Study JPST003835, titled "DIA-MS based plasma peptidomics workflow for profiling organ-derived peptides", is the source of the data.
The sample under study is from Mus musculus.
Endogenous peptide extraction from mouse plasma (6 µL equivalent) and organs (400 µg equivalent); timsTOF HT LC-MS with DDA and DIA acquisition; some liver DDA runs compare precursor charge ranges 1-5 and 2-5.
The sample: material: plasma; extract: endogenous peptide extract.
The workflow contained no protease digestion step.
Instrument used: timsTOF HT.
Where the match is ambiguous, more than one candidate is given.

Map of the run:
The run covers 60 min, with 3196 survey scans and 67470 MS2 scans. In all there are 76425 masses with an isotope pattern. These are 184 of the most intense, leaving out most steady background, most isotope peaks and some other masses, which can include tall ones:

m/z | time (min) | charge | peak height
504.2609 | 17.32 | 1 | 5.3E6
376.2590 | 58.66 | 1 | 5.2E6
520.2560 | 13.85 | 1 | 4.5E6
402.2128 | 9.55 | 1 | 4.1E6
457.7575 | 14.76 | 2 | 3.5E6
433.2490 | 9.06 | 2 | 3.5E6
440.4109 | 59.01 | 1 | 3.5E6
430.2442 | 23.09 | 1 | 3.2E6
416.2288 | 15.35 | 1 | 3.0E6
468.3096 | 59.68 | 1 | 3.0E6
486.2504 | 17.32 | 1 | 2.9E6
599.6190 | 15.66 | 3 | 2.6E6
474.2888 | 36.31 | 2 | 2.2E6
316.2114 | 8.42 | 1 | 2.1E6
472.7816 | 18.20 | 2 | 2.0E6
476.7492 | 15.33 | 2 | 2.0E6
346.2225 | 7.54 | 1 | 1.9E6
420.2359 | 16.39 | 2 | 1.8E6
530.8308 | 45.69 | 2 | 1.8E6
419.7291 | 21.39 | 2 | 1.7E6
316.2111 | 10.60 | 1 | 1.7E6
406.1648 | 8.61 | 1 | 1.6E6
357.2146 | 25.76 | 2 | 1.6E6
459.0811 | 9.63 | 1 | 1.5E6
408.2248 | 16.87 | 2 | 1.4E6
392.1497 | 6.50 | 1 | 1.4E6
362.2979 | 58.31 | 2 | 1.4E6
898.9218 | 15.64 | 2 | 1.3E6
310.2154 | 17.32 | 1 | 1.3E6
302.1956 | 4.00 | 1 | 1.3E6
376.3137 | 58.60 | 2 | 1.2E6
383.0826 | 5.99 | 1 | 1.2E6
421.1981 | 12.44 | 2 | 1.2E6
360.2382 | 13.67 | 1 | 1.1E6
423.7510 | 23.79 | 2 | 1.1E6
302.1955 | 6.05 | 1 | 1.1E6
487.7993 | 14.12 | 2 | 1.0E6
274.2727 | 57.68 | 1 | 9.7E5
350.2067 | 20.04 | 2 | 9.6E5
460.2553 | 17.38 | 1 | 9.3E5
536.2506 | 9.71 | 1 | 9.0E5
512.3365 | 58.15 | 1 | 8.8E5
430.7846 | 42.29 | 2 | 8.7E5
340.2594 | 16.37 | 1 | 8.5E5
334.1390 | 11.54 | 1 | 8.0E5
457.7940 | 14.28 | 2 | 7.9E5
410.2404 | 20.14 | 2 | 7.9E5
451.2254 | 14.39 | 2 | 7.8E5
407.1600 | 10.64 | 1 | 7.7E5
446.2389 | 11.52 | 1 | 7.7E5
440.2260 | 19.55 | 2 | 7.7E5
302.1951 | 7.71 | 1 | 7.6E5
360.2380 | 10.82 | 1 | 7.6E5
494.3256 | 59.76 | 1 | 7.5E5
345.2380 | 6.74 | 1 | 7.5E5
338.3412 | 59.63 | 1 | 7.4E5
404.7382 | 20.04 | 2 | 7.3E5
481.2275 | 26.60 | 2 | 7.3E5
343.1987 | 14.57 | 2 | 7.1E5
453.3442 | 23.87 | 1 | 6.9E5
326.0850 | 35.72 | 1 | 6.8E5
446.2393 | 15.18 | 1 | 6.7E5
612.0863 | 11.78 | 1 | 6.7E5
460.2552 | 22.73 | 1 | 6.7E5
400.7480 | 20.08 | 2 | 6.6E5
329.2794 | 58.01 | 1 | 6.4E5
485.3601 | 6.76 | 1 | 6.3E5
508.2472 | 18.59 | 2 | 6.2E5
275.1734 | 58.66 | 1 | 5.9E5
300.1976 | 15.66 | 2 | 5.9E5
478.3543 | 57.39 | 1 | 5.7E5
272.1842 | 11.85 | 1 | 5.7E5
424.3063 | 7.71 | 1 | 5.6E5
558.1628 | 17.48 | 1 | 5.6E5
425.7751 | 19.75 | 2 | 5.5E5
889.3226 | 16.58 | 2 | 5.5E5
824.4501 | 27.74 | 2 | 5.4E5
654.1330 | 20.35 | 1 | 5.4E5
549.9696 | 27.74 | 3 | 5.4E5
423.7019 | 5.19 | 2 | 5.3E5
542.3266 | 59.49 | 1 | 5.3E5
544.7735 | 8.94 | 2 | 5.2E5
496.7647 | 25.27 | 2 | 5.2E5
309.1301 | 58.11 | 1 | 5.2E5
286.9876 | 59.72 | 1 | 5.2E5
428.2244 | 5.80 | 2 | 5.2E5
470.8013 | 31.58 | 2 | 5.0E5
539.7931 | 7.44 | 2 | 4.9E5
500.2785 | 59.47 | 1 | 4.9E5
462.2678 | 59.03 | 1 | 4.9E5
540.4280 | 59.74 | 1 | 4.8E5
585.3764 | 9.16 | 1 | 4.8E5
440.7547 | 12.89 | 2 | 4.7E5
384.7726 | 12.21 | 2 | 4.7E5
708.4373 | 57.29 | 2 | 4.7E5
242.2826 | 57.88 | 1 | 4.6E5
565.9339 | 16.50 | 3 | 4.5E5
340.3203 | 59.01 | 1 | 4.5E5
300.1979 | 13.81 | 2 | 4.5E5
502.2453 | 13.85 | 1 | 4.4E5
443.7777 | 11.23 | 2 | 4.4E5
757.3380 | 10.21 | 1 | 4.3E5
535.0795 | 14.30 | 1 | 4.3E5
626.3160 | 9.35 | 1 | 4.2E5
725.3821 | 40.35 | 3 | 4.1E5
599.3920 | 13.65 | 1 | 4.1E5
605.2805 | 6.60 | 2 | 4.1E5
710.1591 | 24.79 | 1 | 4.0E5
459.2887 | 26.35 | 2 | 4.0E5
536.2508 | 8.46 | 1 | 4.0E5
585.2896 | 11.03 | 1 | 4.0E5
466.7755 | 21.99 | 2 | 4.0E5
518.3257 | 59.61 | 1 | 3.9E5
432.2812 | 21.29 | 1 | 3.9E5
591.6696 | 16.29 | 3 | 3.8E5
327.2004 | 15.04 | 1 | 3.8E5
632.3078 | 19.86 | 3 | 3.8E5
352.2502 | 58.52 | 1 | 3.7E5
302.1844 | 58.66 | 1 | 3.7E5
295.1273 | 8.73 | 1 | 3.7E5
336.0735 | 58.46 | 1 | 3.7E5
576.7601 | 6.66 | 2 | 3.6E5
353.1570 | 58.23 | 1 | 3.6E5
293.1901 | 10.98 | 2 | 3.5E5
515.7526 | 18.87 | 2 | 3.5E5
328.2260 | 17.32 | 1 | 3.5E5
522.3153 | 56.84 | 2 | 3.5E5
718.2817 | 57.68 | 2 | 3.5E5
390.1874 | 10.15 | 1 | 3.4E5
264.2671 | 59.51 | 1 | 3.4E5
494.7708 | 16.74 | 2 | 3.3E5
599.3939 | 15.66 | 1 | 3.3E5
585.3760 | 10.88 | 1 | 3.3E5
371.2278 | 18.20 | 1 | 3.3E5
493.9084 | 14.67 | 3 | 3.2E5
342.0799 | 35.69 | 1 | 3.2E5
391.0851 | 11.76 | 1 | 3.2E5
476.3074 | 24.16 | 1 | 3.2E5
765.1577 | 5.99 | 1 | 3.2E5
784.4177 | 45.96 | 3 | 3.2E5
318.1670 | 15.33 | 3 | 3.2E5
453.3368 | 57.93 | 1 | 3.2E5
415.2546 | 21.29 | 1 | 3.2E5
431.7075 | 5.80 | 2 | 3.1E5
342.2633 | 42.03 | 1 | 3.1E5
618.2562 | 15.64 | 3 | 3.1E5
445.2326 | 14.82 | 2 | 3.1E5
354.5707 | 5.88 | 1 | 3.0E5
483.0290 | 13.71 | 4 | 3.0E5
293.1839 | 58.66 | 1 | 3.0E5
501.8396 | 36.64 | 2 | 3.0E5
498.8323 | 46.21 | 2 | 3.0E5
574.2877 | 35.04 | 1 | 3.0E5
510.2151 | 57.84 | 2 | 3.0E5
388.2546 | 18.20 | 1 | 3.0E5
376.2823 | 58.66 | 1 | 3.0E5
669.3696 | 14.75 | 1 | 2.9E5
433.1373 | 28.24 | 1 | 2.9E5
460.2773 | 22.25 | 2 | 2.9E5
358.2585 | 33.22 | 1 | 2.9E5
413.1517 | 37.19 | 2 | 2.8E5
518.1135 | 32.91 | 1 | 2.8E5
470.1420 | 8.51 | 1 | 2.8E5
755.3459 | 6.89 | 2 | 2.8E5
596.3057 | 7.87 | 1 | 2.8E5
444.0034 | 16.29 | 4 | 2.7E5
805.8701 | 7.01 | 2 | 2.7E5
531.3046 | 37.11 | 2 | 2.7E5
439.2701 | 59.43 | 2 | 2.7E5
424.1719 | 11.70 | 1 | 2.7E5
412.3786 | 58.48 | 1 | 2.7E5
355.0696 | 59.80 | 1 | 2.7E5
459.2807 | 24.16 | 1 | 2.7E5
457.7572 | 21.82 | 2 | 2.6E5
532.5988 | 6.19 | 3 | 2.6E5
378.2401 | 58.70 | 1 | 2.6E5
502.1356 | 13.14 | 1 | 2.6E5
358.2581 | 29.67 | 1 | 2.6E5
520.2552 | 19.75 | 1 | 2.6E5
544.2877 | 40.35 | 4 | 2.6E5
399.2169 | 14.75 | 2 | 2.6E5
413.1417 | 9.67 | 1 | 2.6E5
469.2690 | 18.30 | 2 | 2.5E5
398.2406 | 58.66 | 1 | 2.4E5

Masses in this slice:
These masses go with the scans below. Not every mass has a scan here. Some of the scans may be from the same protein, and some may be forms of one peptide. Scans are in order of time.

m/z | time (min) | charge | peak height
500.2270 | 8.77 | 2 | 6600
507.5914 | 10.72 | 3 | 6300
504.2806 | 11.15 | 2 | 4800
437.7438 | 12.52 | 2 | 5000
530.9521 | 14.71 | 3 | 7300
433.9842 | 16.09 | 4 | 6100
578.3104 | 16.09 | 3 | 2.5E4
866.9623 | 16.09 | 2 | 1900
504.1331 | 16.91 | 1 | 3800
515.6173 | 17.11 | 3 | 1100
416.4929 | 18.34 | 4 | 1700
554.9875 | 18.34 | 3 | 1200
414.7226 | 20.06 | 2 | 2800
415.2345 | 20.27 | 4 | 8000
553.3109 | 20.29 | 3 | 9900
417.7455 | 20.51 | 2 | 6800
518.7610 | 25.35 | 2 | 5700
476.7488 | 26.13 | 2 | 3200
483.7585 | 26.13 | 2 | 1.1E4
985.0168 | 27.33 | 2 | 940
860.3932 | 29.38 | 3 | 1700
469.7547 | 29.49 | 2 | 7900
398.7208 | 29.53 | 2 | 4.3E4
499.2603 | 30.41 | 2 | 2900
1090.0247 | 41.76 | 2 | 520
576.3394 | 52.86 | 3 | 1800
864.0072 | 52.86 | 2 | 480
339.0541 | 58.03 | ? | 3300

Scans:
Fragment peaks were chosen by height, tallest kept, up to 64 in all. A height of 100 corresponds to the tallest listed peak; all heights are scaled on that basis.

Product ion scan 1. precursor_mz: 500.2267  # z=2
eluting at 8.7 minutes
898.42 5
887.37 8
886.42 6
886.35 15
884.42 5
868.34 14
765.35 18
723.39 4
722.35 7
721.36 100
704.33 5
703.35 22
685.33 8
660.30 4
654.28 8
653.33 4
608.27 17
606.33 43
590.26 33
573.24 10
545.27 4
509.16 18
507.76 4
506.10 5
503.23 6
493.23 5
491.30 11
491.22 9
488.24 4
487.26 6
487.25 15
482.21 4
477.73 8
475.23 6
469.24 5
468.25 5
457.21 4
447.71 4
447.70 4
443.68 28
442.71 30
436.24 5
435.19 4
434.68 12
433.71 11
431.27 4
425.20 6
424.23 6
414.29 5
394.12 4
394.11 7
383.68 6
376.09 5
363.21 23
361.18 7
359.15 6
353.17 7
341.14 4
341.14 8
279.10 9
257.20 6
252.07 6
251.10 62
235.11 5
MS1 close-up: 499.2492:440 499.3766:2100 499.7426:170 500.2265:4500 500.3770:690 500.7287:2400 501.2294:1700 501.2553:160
Annotation:
  363.21 y3
  491.30 y4
  606.33 y5
  721.36 y6
  361.18 y6++
  884.42 y7
  442.71 y7++
  279.10 b2
  394.12 b3
  509.16 b4
  765.35 b6
  868.34 b7
  434.68 b7++
  703.35 y6-H2O
  704.33 y6-NH3
  433.71 y7-H2O++
  251.10 a2
  491.22 prec-H2O++
  257.20 internal KK
  475.23 internal DKKC
  487.25 internal DDKK
Hits:
- DYDDKKCL 0.99

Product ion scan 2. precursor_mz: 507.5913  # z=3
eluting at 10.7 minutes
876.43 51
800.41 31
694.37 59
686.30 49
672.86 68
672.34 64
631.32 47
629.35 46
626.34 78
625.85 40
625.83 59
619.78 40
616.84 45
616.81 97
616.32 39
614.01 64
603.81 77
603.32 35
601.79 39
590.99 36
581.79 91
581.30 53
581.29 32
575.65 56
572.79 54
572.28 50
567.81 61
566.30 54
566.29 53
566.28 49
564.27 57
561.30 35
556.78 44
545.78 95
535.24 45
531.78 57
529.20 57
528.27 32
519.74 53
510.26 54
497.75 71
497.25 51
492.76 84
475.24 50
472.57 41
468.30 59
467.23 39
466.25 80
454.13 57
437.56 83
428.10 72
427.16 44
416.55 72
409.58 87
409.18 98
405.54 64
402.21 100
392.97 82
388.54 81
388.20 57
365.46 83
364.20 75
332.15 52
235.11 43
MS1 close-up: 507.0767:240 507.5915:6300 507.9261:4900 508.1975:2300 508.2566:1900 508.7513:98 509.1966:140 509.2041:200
Annotation:
  528.27 y6
  510.26 y10++
  497.25 b9++
  545.78 b10++
  581.30 b11++
  616.81 b12++
  572.28 b11-H2O++
  572.79 b11-NH3++
  672.34 b13-NH3++
Hits:
- GHHLGKDFTPAAQAA 0.90

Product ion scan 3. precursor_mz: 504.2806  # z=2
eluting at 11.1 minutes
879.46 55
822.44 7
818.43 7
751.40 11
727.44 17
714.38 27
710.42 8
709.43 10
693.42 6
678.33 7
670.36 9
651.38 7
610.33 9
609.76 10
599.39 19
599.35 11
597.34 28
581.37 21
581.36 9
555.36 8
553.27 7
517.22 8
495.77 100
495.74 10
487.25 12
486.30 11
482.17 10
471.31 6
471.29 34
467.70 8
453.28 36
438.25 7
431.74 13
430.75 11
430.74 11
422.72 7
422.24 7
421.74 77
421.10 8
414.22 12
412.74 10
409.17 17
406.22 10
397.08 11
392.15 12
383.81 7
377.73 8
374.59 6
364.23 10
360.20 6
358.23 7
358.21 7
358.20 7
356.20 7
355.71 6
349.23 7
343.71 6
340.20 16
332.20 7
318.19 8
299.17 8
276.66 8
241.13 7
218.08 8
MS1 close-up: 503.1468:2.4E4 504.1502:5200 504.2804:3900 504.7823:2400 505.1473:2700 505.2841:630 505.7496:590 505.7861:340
Annotation:
  409.17 y3
  751.40 y6
  822.44 y7
  879.46 y8
  358.21 b4
  486.30 b5
  599.39 b6
  727.44 b7
  364.23 b7++
  421.74 b8++
  392.15 y3-NH3
  340.20 b4-H2O
  581.37 b6-H2O
  709.43 b7-H2O
  710.42 b7-NH3
  355.71 b7-NH3++
  412.74 b8-H2O++
  495.77 prec-NH3++
  471.29 internal TKLQ
Hits:
- KGATKLQDF 0.99

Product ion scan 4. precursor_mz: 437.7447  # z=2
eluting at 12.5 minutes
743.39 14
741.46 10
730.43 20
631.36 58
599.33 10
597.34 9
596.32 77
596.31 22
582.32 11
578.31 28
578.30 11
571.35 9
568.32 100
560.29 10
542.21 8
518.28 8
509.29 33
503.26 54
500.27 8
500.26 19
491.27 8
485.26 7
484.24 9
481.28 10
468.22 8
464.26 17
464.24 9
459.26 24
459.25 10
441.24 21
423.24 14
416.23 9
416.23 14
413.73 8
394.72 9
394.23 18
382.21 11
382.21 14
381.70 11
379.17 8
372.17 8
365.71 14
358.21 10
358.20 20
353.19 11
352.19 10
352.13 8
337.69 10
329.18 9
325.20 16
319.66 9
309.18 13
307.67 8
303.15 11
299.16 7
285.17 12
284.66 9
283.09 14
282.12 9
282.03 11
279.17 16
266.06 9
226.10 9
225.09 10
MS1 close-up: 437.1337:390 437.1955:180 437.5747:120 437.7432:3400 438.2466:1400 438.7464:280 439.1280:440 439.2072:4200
Annotation:
  279.17 y2
  416.23 y3
  503.26 y4
  631.36 y5
  730.43 y6
  365.71 y6++
  394.23 y7++
  459.26 b5
  596.32 b6
  743.39 b7
  307.67 y5-NH3++
  441.24 b5-H2O
  578.31 b6-H2O
  568.32 a6
  372.17 internal SHF
  500.26 internal KSHF
Hits:
- SGVKSHFL 0.99

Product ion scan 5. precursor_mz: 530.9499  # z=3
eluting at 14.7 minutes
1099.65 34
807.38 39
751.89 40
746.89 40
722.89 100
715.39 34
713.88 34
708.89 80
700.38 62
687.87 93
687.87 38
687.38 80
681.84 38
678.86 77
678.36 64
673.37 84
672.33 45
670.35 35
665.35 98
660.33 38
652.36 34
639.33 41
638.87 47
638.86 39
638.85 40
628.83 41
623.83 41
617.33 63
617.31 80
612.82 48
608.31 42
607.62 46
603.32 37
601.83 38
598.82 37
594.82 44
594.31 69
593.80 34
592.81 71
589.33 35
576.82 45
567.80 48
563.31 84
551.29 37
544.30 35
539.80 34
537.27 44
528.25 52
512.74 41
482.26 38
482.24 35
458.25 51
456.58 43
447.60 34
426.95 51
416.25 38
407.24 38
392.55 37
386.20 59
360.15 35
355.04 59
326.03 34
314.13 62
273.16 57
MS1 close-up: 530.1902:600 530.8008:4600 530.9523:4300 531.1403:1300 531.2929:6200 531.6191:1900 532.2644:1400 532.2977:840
Annotation:
  386.20 y4
  592.81 y11++
  407.24 b4
  544.30 b5
  603.32 b11++
  687.38 b13++
  722.89 b14++
  594.82 b11-NH3++
  678.36 b13-H2O++
  678.86 b13-NH3++
  713.88 b14-H2O++
  687.87 b13++ isotope
Hits:
- VLGHHLGKDFTPAAQ 0.90

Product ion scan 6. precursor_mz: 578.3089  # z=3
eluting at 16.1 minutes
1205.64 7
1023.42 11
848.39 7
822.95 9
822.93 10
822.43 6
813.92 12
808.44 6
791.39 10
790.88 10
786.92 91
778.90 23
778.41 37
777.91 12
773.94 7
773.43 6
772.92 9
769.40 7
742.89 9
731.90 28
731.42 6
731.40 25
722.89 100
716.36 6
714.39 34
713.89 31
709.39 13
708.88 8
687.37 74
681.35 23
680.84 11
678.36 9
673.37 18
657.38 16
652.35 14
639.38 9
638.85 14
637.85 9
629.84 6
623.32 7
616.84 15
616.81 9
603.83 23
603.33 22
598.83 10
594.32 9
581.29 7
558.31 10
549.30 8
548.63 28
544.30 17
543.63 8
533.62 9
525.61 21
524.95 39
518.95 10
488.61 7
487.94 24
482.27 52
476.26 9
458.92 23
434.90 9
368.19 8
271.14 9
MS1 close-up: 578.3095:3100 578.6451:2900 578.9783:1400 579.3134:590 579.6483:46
Against scan 5, this peptide measures about 142.08 Da heavier. Recurring here: that scan's b5, b11++, b13++ and b14++.
Annotation:
  544.30 b5
  657.38 b6
  1205.64 b11
  603.33 b11++
  687.37 b13++
  722.89 b14++
  786.92 b15++
  822.43 b16++
  639.38 b6-H2O
  594.32 b11-H2O++
  678.36 b13-H2O++
  713.89 b14-H2O++
  777.91 b15-H2O++
  778.41 b15-NH3++
  813.92 b16-NH3++
  368.19 internal PAAQ
  603.83 b11++ isotope
  714.39 b14-H2O++ isotope
  822.93 b16++ isotope
Hits:
- VLGHHLGKDFTPAAQAA 0.99

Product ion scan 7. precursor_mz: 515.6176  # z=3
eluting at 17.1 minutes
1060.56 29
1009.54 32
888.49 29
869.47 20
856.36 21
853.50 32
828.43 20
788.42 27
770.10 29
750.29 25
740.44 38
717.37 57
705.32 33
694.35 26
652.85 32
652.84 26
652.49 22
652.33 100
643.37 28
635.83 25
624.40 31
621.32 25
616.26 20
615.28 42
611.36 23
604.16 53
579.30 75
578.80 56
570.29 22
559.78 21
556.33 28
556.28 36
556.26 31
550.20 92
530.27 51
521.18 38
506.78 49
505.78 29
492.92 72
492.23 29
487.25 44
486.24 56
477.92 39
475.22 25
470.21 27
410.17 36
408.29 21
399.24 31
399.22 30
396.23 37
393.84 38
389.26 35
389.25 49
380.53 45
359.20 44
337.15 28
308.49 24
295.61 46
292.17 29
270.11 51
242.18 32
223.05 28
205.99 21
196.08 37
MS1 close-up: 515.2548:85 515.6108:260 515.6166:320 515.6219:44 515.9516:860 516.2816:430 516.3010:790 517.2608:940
Annotation:
  492.23 y4
  717.37 y6
  788.42 y7
  530.27 y10++
  578.80 y11++
  652.33 y12++
  477.92 y13+++
  242.18 b2
  389.25 b3
  869.47 y8-H2O
  570.29 y11-NH3++
  579.30 y11++ isotope
Hits:
- IKFPGDVAPKTDKE 0.90

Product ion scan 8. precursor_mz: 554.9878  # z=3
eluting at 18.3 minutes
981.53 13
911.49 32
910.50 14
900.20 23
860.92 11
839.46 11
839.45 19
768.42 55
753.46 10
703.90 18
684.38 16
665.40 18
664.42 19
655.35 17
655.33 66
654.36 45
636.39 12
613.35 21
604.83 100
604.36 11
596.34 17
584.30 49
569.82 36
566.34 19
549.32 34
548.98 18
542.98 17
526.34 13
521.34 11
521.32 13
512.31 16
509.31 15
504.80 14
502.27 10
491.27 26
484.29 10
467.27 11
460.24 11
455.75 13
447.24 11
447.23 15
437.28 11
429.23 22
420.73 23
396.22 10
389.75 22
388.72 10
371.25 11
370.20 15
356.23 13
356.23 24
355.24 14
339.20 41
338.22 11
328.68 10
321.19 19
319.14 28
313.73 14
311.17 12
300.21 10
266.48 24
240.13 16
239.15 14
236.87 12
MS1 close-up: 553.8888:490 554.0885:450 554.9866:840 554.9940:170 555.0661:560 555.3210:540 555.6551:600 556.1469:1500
Annotation:
  319.14 y2
  447.24 y3
  584.30 y4
  655.33 y5
  768.42 y6
  839.45 y7
  910.50 y8
  455.75 y8++
  981.53 y9
  491.27 y9++
  604.83 y12++
  654.36 y13++
  703.90 y14++
  356.23 b3
  526.34 b5
  753.46 b8
  429.23 y3-H2O
  239.15 b2-H2O
  240.13 b2-NH3
  338.22 b3-H2O
  339.20 b3-NH3
  437.28 b4-H2O
  509.31 b5-NH3
  566.34 b6-NH3
  664.42 b7-H2O
  665.40 b7-NH3
  548.98 prec-H2O+++
  549.32 prec-NH3+++
Hits:
- QKVVAGVAAALAHKYH 0.99

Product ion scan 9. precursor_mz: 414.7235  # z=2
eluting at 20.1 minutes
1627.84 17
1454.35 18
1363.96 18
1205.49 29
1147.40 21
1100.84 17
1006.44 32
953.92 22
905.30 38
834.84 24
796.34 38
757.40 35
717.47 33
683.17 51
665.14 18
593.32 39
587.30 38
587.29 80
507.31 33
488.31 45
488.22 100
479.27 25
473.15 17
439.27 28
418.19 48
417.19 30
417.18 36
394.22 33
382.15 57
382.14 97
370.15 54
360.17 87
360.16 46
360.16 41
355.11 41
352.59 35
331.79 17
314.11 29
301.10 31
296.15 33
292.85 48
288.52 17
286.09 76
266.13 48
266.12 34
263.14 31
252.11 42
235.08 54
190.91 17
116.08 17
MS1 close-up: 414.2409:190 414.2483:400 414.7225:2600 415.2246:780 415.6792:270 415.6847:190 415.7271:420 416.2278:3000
Annotation:
  360.17 y3
  417.18 y4
  488.22 y5
  587.29 y6
  757.40 y8
Hits:
- AGLVAGHGF 0.99

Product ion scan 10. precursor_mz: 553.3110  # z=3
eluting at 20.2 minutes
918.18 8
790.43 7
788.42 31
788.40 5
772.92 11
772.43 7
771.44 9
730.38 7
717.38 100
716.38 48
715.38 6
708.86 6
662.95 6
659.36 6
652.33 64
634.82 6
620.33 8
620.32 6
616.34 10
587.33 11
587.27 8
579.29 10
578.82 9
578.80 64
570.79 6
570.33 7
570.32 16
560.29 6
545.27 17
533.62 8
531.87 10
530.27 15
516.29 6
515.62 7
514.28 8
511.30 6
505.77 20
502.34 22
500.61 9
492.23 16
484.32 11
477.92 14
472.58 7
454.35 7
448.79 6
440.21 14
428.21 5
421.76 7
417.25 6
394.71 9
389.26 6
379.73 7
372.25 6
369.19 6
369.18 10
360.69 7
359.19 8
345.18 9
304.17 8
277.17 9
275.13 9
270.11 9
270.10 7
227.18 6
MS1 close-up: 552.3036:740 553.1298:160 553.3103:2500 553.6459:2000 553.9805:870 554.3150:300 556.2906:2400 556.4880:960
Against scan 7, the neutral mass is about 113.08 Da heavier. Recurring here: scan 7's y4, y6, y7, y10++, y11++, y12++ and y13+++. Shifted by that mass: that scan's b3 to 502.34 (b4 here).
Annotation:
  492.23 y4
  620.33 y5
  717.38 y6
  359.19 y6++
  788.42 y7
  394.71 y7++
  530.27 y10++
  578.80 y11++
  652.33 y12++
  716.38 y13++
  477.92 y13+++
  772.92 y14++
  227.18 b2
  502.34 b4
  771.44 b7
  484.32 b4-H2O
  511.30 b10-NH3++
  270.11 internal PGD
  345.18 internal KTD
  369.18 internal PGDV
  389.26 internal IKF
Hits:
- IIKFPGDVAPKTDKE 0.99

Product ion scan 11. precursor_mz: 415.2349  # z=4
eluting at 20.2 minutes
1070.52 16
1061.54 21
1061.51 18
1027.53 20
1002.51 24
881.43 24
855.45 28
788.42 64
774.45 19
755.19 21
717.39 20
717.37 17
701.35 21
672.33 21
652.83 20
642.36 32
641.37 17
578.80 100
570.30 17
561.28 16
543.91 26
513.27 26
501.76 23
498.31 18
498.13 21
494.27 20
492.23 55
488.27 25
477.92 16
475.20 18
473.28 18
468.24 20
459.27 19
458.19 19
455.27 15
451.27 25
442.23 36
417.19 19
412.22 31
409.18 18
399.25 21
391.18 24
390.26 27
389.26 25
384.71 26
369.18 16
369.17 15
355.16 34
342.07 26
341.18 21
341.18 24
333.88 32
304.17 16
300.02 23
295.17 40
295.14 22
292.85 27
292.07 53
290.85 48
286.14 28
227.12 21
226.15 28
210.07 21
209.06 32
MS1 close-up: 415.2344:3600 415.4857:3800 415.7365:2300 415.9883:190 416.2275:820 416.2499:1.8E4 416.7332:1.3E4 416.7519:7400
The same neutral mass as scan 10, in a different charge state and at about the same time. Shared peaks include that scan's y4, y6, y7, y11++ and y13+++.
Annotation:
  391.18 y3
  492.23 y4
  717.39 y6
  788.42 y7
  1002.51 y9
  501.76 y9++
  578.80 y11++
  477.92 y13+++
  475.20 y4-NH3
  570.30 y11-NH3++
  369.18 internal PGDV
  389.26 internal IKF
  473.28 internal KTDK
Hits:
- IIKFPGDVAPKTDKE 0.99

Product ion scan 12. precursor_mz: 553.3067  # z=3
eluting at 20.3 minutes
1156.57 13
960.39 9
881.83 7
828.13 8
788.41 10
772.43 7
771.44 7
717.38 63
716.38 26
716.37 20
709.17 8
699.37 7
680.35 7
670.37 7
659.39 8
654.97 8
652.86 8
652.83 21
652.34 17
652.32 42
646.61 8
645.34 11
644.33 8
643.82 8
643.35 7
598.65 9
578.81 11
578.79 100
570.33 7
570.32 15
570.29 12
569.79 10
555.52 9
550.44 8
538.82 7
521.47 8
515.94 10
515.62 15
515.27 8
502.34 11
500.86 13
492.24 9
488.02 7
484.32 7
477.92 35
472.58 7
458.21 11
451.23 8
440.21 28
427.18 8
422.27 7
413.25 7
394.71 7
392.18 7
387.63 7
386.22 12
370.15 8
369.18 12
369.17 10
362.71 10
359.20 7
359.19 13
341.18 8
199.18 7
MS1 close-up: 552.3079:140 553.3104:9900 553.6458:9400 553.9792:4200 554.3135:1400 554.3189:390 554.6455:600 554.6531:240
The same neutral mass as scan 11, in a different charge state and at about the same time. The peaks in common include that scan's y4, y6, y7, y11++ and y13+++.
Annotation:
  492.24 y4
  717.38 y6
  359.19 y6++
  788.41 y7
  394.71 y7++
  1156.57 y11
  578.79 y11++
  652.34 y12++
  716.38 y13++
  477.92 y13+++
  515.62 y14+++
  502.34 b4
  771.44 b7
  386.22 b7++
  699.37 y6-H2O
  569.79 y11-H2O++
  570.29 y11-NH3++
  643.82 y12-NH3++
  484.32 b4-H2O
  199.18 a2
  369.18 internal PGDV
  440.21 internal PGDVA
  570.33 internal PKTDK
  644.33 y12-NH3++ isotope
  652.83 y12++ isotope
Hits:
- IIKFPGDVAPKTDKE 0.90

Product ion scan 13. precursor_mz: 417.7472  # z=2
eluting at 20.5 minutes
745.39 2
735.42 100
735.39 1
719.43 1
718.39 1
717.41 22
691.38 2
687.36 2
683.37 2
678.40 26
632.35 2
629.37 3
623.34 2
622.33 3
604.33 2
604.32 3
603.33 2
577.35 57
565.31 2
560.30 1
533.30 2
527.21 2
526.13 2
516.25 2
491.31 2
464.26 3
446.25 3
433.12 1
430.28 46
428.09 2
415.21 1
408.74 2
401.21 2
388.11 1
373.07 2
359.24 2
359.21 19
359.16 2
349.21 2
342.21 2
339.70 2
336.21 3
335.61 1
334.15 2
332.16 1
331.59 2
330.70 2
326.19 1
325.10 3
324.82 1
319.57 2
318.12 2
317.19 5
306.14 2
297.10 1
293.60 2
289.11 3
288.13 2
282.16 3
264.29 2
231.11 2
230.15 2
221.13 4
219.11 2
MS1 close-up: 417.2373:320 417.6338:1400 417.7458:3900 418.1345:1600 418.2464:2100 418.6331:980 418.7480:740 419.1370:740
Annotation:
  359.24 y3
  430.28 y4
  577.35 y5
  678.40 y6
  339.70 y6++
  735.42 y7
  342.21 y3-NH3
  330.70 y6-H2O++
  717.41 y7-H2O
  718.39 y7-NH3
  359.21 y7-H2O++
  408.74 prec-H2O++
  219.11 internal FA
  306.14 internal GTF
Hits:
- VGTFARAL 0.99

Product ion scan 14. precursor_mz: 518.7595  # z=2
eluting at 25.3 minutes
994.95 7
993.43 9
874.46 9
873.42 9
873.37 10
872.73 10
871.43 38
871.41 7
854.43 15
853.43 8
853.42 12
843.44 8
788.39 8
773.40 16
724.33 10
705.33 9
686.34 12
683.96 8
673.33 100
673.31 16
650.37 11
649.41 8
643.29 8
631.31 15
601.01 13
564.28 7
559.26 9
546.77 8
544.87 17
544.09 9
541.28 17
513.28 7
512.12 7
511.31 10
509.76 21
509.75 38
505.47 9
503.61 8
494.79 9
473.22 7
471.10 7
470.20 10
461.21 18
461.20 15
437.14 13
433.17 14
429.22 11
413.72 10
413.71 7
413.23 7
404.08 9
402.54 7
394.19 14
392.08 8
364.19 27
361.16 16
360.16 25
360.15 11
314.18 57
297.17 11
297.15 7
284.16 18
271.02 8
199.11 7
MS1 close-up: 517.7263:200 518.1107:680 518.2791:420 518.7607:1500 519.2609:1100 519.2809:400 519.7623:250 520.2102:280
Annotation:
  364.19 y3
  314.18 b3
  673.33 b6
  871.43 b8
  461.20 y4-H2O
  705.33 y6-H2O
  297.15 b3-NH3
  541.28 b5-NH3
  853.42 b8-H2O
  843.44 a8
  509.75 prec-H2O++
Hits:
- KGQPFDPTF 0.90

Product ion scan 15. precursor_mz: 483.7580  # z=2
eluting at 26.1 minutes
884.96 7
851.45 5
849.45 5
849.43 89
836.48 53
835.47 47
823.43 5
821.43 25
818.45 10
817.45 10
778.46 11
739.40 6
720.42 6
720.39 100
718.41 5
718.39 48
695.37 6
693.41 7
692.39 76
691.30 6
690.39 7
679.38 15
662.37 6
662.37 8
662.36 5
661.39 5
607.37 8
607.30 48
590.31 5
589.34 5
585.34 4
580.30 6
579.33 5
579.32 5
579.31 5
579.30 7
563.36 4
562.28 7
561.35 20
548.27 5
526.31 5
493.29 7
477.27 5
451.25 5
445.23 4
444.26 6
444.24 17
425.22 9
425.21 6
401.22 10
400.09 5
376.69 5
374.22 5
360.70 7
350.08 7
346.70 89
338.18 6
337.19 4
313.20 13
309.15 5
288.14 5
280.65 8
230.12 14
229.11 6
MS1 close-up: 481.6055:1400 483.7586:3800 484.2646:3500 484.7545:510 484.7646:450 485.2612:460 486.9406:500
Annotation:
  679.38 y5
  835.47 y7
  288.14 b3
  444.24 b4
  607.30 b5
  720.39 b6
  360.70 b6++
  849.43 b7
  425.22 b7++
  662.36 y5-NH3
  818.45 y7-NH3
  579.31 a5
  692.39 a6
  821.43 a7
  313.20 internal GVR
Hits:
- MGVRYIEV 0.99

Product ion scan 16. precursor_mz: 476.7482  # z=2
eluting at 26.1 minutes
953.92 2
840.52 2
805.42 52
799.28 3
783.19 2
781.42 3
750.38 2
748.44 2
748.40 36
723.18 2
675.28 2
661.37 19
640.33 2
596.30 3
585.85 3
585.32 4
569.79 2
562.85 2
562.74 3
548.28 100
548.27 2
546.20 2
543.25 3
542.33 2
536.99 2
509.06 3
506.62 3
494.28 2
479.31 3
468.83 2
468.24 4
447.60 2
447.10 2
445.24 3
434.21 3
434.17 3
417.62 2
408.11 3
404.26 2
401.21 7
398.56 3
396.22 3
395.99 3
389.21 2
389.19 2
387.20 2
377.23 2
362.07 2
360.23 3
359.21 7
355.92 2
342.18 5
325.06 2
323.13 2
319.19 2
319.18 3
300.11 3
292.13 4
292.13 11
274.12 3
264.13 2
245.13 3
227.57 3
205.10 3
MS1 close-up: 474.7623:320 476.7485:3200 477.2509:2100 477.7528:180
Annotation:
  548.28 y4
  661.37 y5
  748.40 y6
  805.42 y7
  292.13 b3
  434.21 y3-NH3
  274.12 b3-H2O
  387.20 b4-H2O
  264.13 a3
Hits:
- FGSIPREF 0.99

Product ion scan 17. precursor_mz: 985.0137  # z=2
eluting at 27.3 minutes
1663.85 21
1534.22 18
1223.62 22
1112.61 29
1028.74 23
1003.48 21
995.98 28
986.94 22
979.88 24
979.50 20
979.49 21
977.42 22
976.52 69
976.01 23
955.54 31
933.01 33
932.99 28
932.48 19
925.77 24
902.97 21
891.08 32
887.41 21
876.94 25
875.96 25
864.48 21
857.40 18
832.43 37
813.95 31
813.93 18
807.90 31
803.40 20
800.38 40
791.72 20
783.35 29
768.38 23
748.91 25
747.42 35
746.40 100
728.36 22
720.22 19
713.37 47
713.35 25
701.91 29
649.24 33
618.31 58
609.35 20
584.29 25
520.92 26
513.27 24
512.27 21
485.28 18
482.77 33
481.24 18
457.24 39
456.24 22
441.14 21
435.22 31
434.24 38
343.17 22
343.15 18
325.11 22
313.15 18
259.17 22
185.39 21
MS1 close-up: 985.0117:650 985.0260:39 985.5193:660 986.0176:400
Annotation:
  618.31 y6
  746.40 y7
  1112.61 y11
  813.93 y16++
  343.17 b3
  456.24 b4
  584.29 b5
  713.35 b6
  800.38 b7
  857.40 b8
  1223.62 b12
  1663.85 b16
  832.43 b16++
  875.96 b17++
  932.48 b18++
  783.35 b7-NH3
  976.01 prec-H2O++
  976.52 prec-NH3++
  932.99 b18++ isotope
Hits:
- DVQLQESGPGLVKPSQSLS 0.99

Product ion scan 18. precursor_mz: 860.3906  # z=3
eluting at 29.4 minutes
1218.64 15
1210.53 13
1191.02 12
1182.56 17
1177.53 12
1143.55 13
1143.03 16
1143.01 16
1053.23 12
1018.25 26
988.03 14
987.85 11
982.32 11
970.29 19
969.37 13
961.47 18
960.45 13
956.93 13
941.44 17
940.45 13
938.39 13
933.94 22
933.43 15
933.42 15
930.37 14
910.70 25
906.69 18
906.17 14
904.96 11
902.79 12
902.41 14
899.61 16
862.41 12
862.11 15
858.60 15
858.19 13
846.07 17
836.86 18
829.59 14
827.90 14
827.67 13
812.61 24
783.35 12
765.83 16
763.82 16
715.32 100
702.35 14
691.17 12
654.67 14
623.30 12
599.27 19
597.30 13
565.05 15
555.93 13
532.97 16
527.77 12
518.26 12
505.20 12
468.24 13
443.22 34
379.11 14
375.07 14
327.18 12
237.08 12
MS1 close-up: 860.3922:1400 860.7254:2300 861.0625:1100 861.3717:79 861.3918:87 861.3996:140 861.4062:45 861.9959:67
Annotation:
  599.27 y10++
  763.82 y13++
  715.32 b6
  940.45 b8
  1182.56 b10
  518.26 b9-H2O++
  1191.02 b21-NH3++
Hits:
- (+42.01)-TEKDAQPQLEEADDDLDSKLNY 0.60

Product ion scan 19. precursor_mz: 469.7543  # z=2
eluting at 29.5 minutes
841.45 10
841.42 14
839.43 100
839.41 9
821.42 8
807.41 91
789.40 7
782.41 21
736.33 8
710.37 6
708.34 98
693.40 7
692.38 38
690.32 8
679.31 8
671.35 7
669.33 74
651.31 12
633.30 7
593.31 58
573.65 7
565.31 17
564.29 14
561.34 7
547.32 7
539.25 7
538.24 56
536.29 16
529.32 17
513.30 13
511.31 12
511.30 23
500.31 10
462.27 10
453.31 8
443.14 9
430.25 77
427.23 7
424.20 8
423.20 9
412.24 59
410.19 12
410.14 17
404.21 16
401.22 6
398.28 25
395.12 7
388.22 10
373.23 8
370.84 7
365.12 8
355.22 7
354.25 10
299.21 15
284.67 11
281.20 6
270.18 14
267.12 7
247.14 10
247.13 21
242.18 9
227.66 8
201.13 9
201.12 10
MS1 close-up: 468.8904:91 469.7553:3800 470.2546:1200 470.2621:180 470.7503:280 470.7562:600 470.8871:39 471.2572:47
Annotation:
  247.13 y2
  410.19 y3
  669.33 y5
  782.41 y6
  839.43 y7
  270.18 b3
  398.28 b4
  529.32 b5
  692.38 b6
  807.41 b7
  404.21 b7++
  651.31 y5-H2O
  821.42 y7-H2O
  511.30 b5-H2O
  789.40 b7-H2O
  242.18 a3
  299.21 internal GIK
  373.23 internal IKM
  410.14 internal MYD
  423.20 internal KMY
  430.25 internal GIKM
  536.29 internal IKMY
  538.24 internal KMYD
Hits:
- VGIKMYDL 0.99

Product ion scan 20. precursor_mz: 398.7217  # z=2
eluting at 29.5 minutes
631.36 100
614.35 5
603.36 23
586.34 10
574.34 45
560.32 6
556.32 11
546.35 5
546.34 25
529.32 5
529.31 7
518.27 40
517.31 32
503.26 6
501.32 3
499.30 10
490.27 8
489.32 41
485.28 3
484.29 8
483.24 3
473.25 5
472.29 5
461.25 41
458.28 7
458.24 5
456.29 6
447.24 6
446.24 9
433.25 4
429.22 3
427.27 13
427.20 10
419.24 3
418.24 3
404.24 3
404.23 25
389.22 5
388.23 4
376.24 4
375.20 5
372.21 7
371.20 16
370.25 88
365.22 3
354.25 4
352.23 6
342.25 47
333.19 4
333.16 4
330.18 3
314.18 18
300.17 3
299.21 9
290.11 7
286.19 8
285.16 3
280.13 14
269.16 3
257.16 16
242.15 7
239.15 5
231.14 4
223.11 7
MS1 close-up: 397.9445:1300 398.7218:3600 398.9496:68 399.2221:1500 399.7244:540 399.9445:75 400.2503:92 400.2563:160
Annotation:
  223.11 y2
  280.13 y3
  427.20 y4
  257.16 b3
  370.25 b4
  517.31 b5
  574.34 b6
  631.36 b7
  239.15 b3-H2O
  352.23 b4-H2O
  499.30 b5-H2O
  556.32 b6-H2O
  342.25 a4
  489.32 a5
  546.34 a6
  603.36 a7
  389.22 internal GAIF
Hits:
- KGAIFGGF 0.85

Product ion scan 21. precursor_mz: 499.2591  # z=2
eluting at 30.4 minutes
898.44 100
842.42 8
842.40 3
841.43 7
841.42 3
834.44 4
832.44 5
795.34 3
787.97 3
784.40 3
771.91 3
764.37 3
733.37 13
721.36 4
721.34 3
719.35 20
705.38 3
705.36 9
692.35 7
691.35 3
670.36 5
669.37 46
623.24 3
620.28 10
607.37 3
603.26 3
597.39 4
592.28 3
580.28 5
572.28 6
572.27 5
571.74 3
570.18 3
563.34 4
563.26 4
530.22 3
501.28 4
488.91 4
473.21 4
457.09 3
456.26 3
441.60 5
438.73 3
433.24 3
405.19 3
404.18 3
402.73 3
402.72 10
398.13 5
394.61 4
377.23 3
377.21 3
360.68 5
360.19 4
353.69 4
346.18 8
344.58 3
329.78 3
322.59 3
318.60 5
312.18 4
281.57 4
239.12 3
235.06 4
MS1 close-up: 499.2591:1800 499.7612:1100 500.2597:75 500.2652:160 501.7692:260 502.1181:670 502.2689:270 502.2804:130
Annotation:
  669.37 y5
  784.40 y6
  841.42 y7
  898.44 y8
  572.28 b6
  719.35 b7
  832.44 b8
  691.35 a7
Hits:
- VGGDSRFIF 0.99

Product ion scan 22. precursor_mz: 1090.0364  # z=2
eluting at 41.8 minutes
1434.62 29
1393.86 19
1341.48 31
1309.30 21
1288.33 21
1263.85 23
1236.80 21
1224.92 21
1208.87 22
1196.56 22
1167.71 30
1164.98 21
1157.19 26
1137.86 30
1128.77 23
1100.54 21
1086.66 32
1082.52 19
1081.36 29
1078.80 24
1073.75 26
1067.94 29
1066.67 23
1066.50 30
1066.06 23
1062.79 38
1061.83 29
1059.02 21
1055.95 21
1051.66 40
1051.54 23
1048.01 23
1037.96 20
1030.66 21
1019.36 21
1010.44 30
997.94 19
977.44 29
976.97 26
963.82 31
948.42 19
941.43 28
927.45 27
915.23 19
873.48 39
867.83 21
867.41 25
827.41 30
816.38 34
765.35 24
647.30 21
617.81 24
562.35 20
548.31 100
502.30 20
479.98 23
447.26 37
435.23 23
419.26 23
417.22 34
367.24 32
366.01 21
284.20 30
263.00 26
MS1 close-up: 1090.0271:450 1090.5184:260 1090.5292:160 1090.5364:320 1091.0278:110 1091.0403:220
Annotation:
  765.35 y7
  816.38 y15++
  948.42 y17++
  284.20 b3
  447.26 b4
  548.31 b5
  873.48 b8
  1196.56 b11-H2O
  419.26 a4
Hits:
- IIGYTPDLDPETVDDAFARA 0.90

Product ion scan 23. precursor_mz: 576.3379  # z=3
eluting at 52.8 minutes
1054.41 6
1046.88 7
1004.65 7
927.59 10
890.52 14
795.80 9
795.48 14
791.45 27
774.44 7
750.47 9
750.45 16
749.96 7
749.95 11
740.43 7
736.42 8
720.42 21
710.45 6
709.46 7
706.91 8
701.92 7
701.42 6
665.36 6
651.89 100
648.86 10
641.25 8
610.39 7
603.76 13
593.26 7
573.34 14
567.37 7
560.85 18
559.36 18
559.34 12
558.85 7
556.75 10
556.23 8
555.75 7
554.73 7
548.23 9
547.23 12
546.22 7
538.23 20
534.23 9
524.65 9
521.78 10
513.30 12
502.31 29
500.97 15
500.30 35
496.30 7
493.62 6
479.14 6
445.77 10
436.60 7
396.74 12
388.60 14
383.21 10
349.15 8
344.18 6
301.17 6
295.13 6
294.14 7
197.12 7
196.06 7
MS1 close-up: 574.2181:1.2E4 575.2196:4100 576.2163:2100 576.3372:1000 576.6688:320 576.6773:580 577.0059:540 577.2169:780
Annotation:
  573.34 y6
  720.42 y7
  791.45 y8
  890.52 y9
  445.77 y9++
  502.31 y10++
  558.85 y11++
  651.89 y12++
  701.42 y13++
  749.95 y14++
  500.30 y14+++
  774.44 y8-NH3
  383.21 internal PVW
  701.92 y13++ isotope
  750.45 y14++ isotope
Hits:
- LDPVWLLVAFGRGGVK 0.99

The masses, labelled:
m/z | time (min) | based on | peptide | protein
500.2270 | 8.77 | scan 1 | DYDDKKCL | Cyp2e1
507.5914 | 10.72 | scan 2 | GHHLGKDFTPAAQAA | Hbb-bs (or a close relative)
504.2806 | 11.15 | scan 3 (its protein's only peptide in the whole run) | KGATKLQDF | Ncaph2 (rests on one peptide)
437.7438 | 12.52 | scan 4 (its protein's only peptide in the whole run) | SGVKSHFL | Rrp1 (rests on one peptide)
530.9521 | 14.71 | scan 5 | VLGHHLGKDFTPAAQ | Hbb-bs (or a close relative)
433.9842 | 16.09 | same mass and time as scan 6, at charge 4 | VLGHHLGKDFTPAAQAA | Hbb-bs (or a close relative)
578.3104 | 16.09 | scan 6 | VLGHHLGKDFTPAAQAA | Hbb-bs (or a close relative)
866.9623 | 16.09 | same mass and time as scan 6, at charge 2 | VLGHHLGKDFTPAAQAA | Hbb-bs (or a close relative)
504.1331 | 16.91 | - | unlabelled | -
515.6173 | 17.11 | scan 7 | IKFPGDVAPKTDKE | Mmp2
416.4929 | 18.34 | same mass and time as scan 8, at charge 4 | QKVVAGVAAALAHKYH | Hbb-bs
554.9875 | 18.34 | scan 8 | QKVVAGVAAALAHKYH | Hbb-bs
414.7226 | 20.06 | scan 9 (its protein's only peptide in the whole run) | AGLVAGHGF | Acot4 (rests on one peptide)
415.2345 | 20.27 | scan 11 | IIKFPGDVAPKTDKE | Mmp2
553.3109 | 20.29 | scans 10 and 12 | IIKFPGDVAPKTDKE | Mmp2
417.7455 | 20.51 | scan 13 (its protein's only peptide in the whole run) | VGTFARAL | Mta1 (or a close relative) (rests on one peptide)
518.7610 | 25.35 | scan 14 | KGQPFDPTF | Cyp2e1
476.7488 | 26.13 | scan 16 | FGSIPREF | Cyp2e1
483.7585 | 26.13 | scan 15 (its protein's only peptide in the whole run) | MGVRYIEV | Esrp2 (rests on one peptide)
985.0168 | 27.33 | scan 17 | DVQLQESGPGLVKPSQSLS | Ig heavy chain V region MOPC 315 (P01822) (or a close relative)
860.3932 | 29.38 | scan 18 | (+42.01)-TEKDAQPQLEEADDDLDSKLNY (uncertain) | Arhgdib, if the peptide is right
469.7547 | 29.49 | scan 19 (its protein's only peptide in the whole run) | VGIKMYDL | Gpd2 (rests on one peptide)
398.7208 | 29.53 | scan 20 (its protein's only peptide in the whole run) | KGAIFGGF | Adh1 (rests on one peptide)
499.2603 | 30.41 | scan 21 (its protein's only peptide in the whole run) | VGGDSRFIF | Grb7 (rests on one peptide)
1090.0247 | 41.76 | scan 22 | IIGYTPDLDPETVDDAFARA | Mmp2
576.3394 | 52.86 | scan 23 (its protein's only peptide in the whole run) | LDPVWLLVAFGRGGVK | Cr1l (rests on one peptide)
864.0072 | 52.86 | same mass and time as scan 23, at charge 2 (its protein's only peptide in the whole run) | LDPVWLLVAFGRGGVK | Cr1l (rests on one peptide)
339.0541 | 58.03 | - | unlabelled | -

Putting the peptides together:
- Scans 1, 14 and 16: 3 peptides of Cytochrome P450 2E1 (Cyp2e1, Q05421). These scans cover residues 162-170, 190-197 and 478-485 of its 493 residues.
- Scans 2, 5, 6 and 8: 4 peptides of Beta-globin (Hbb-bs, A8DUK4). These scans cover residues 114-130 and 132-147 of its 147 residues. 3 of the peptides could also come from a close relative.
- Scans 7, 10, 11, 12 and 22: 3 peptides of 72 kDa type IV collagenase (Mmp2, P33434). These scans cover residues 34-48 and 128-147 of its 662 residues.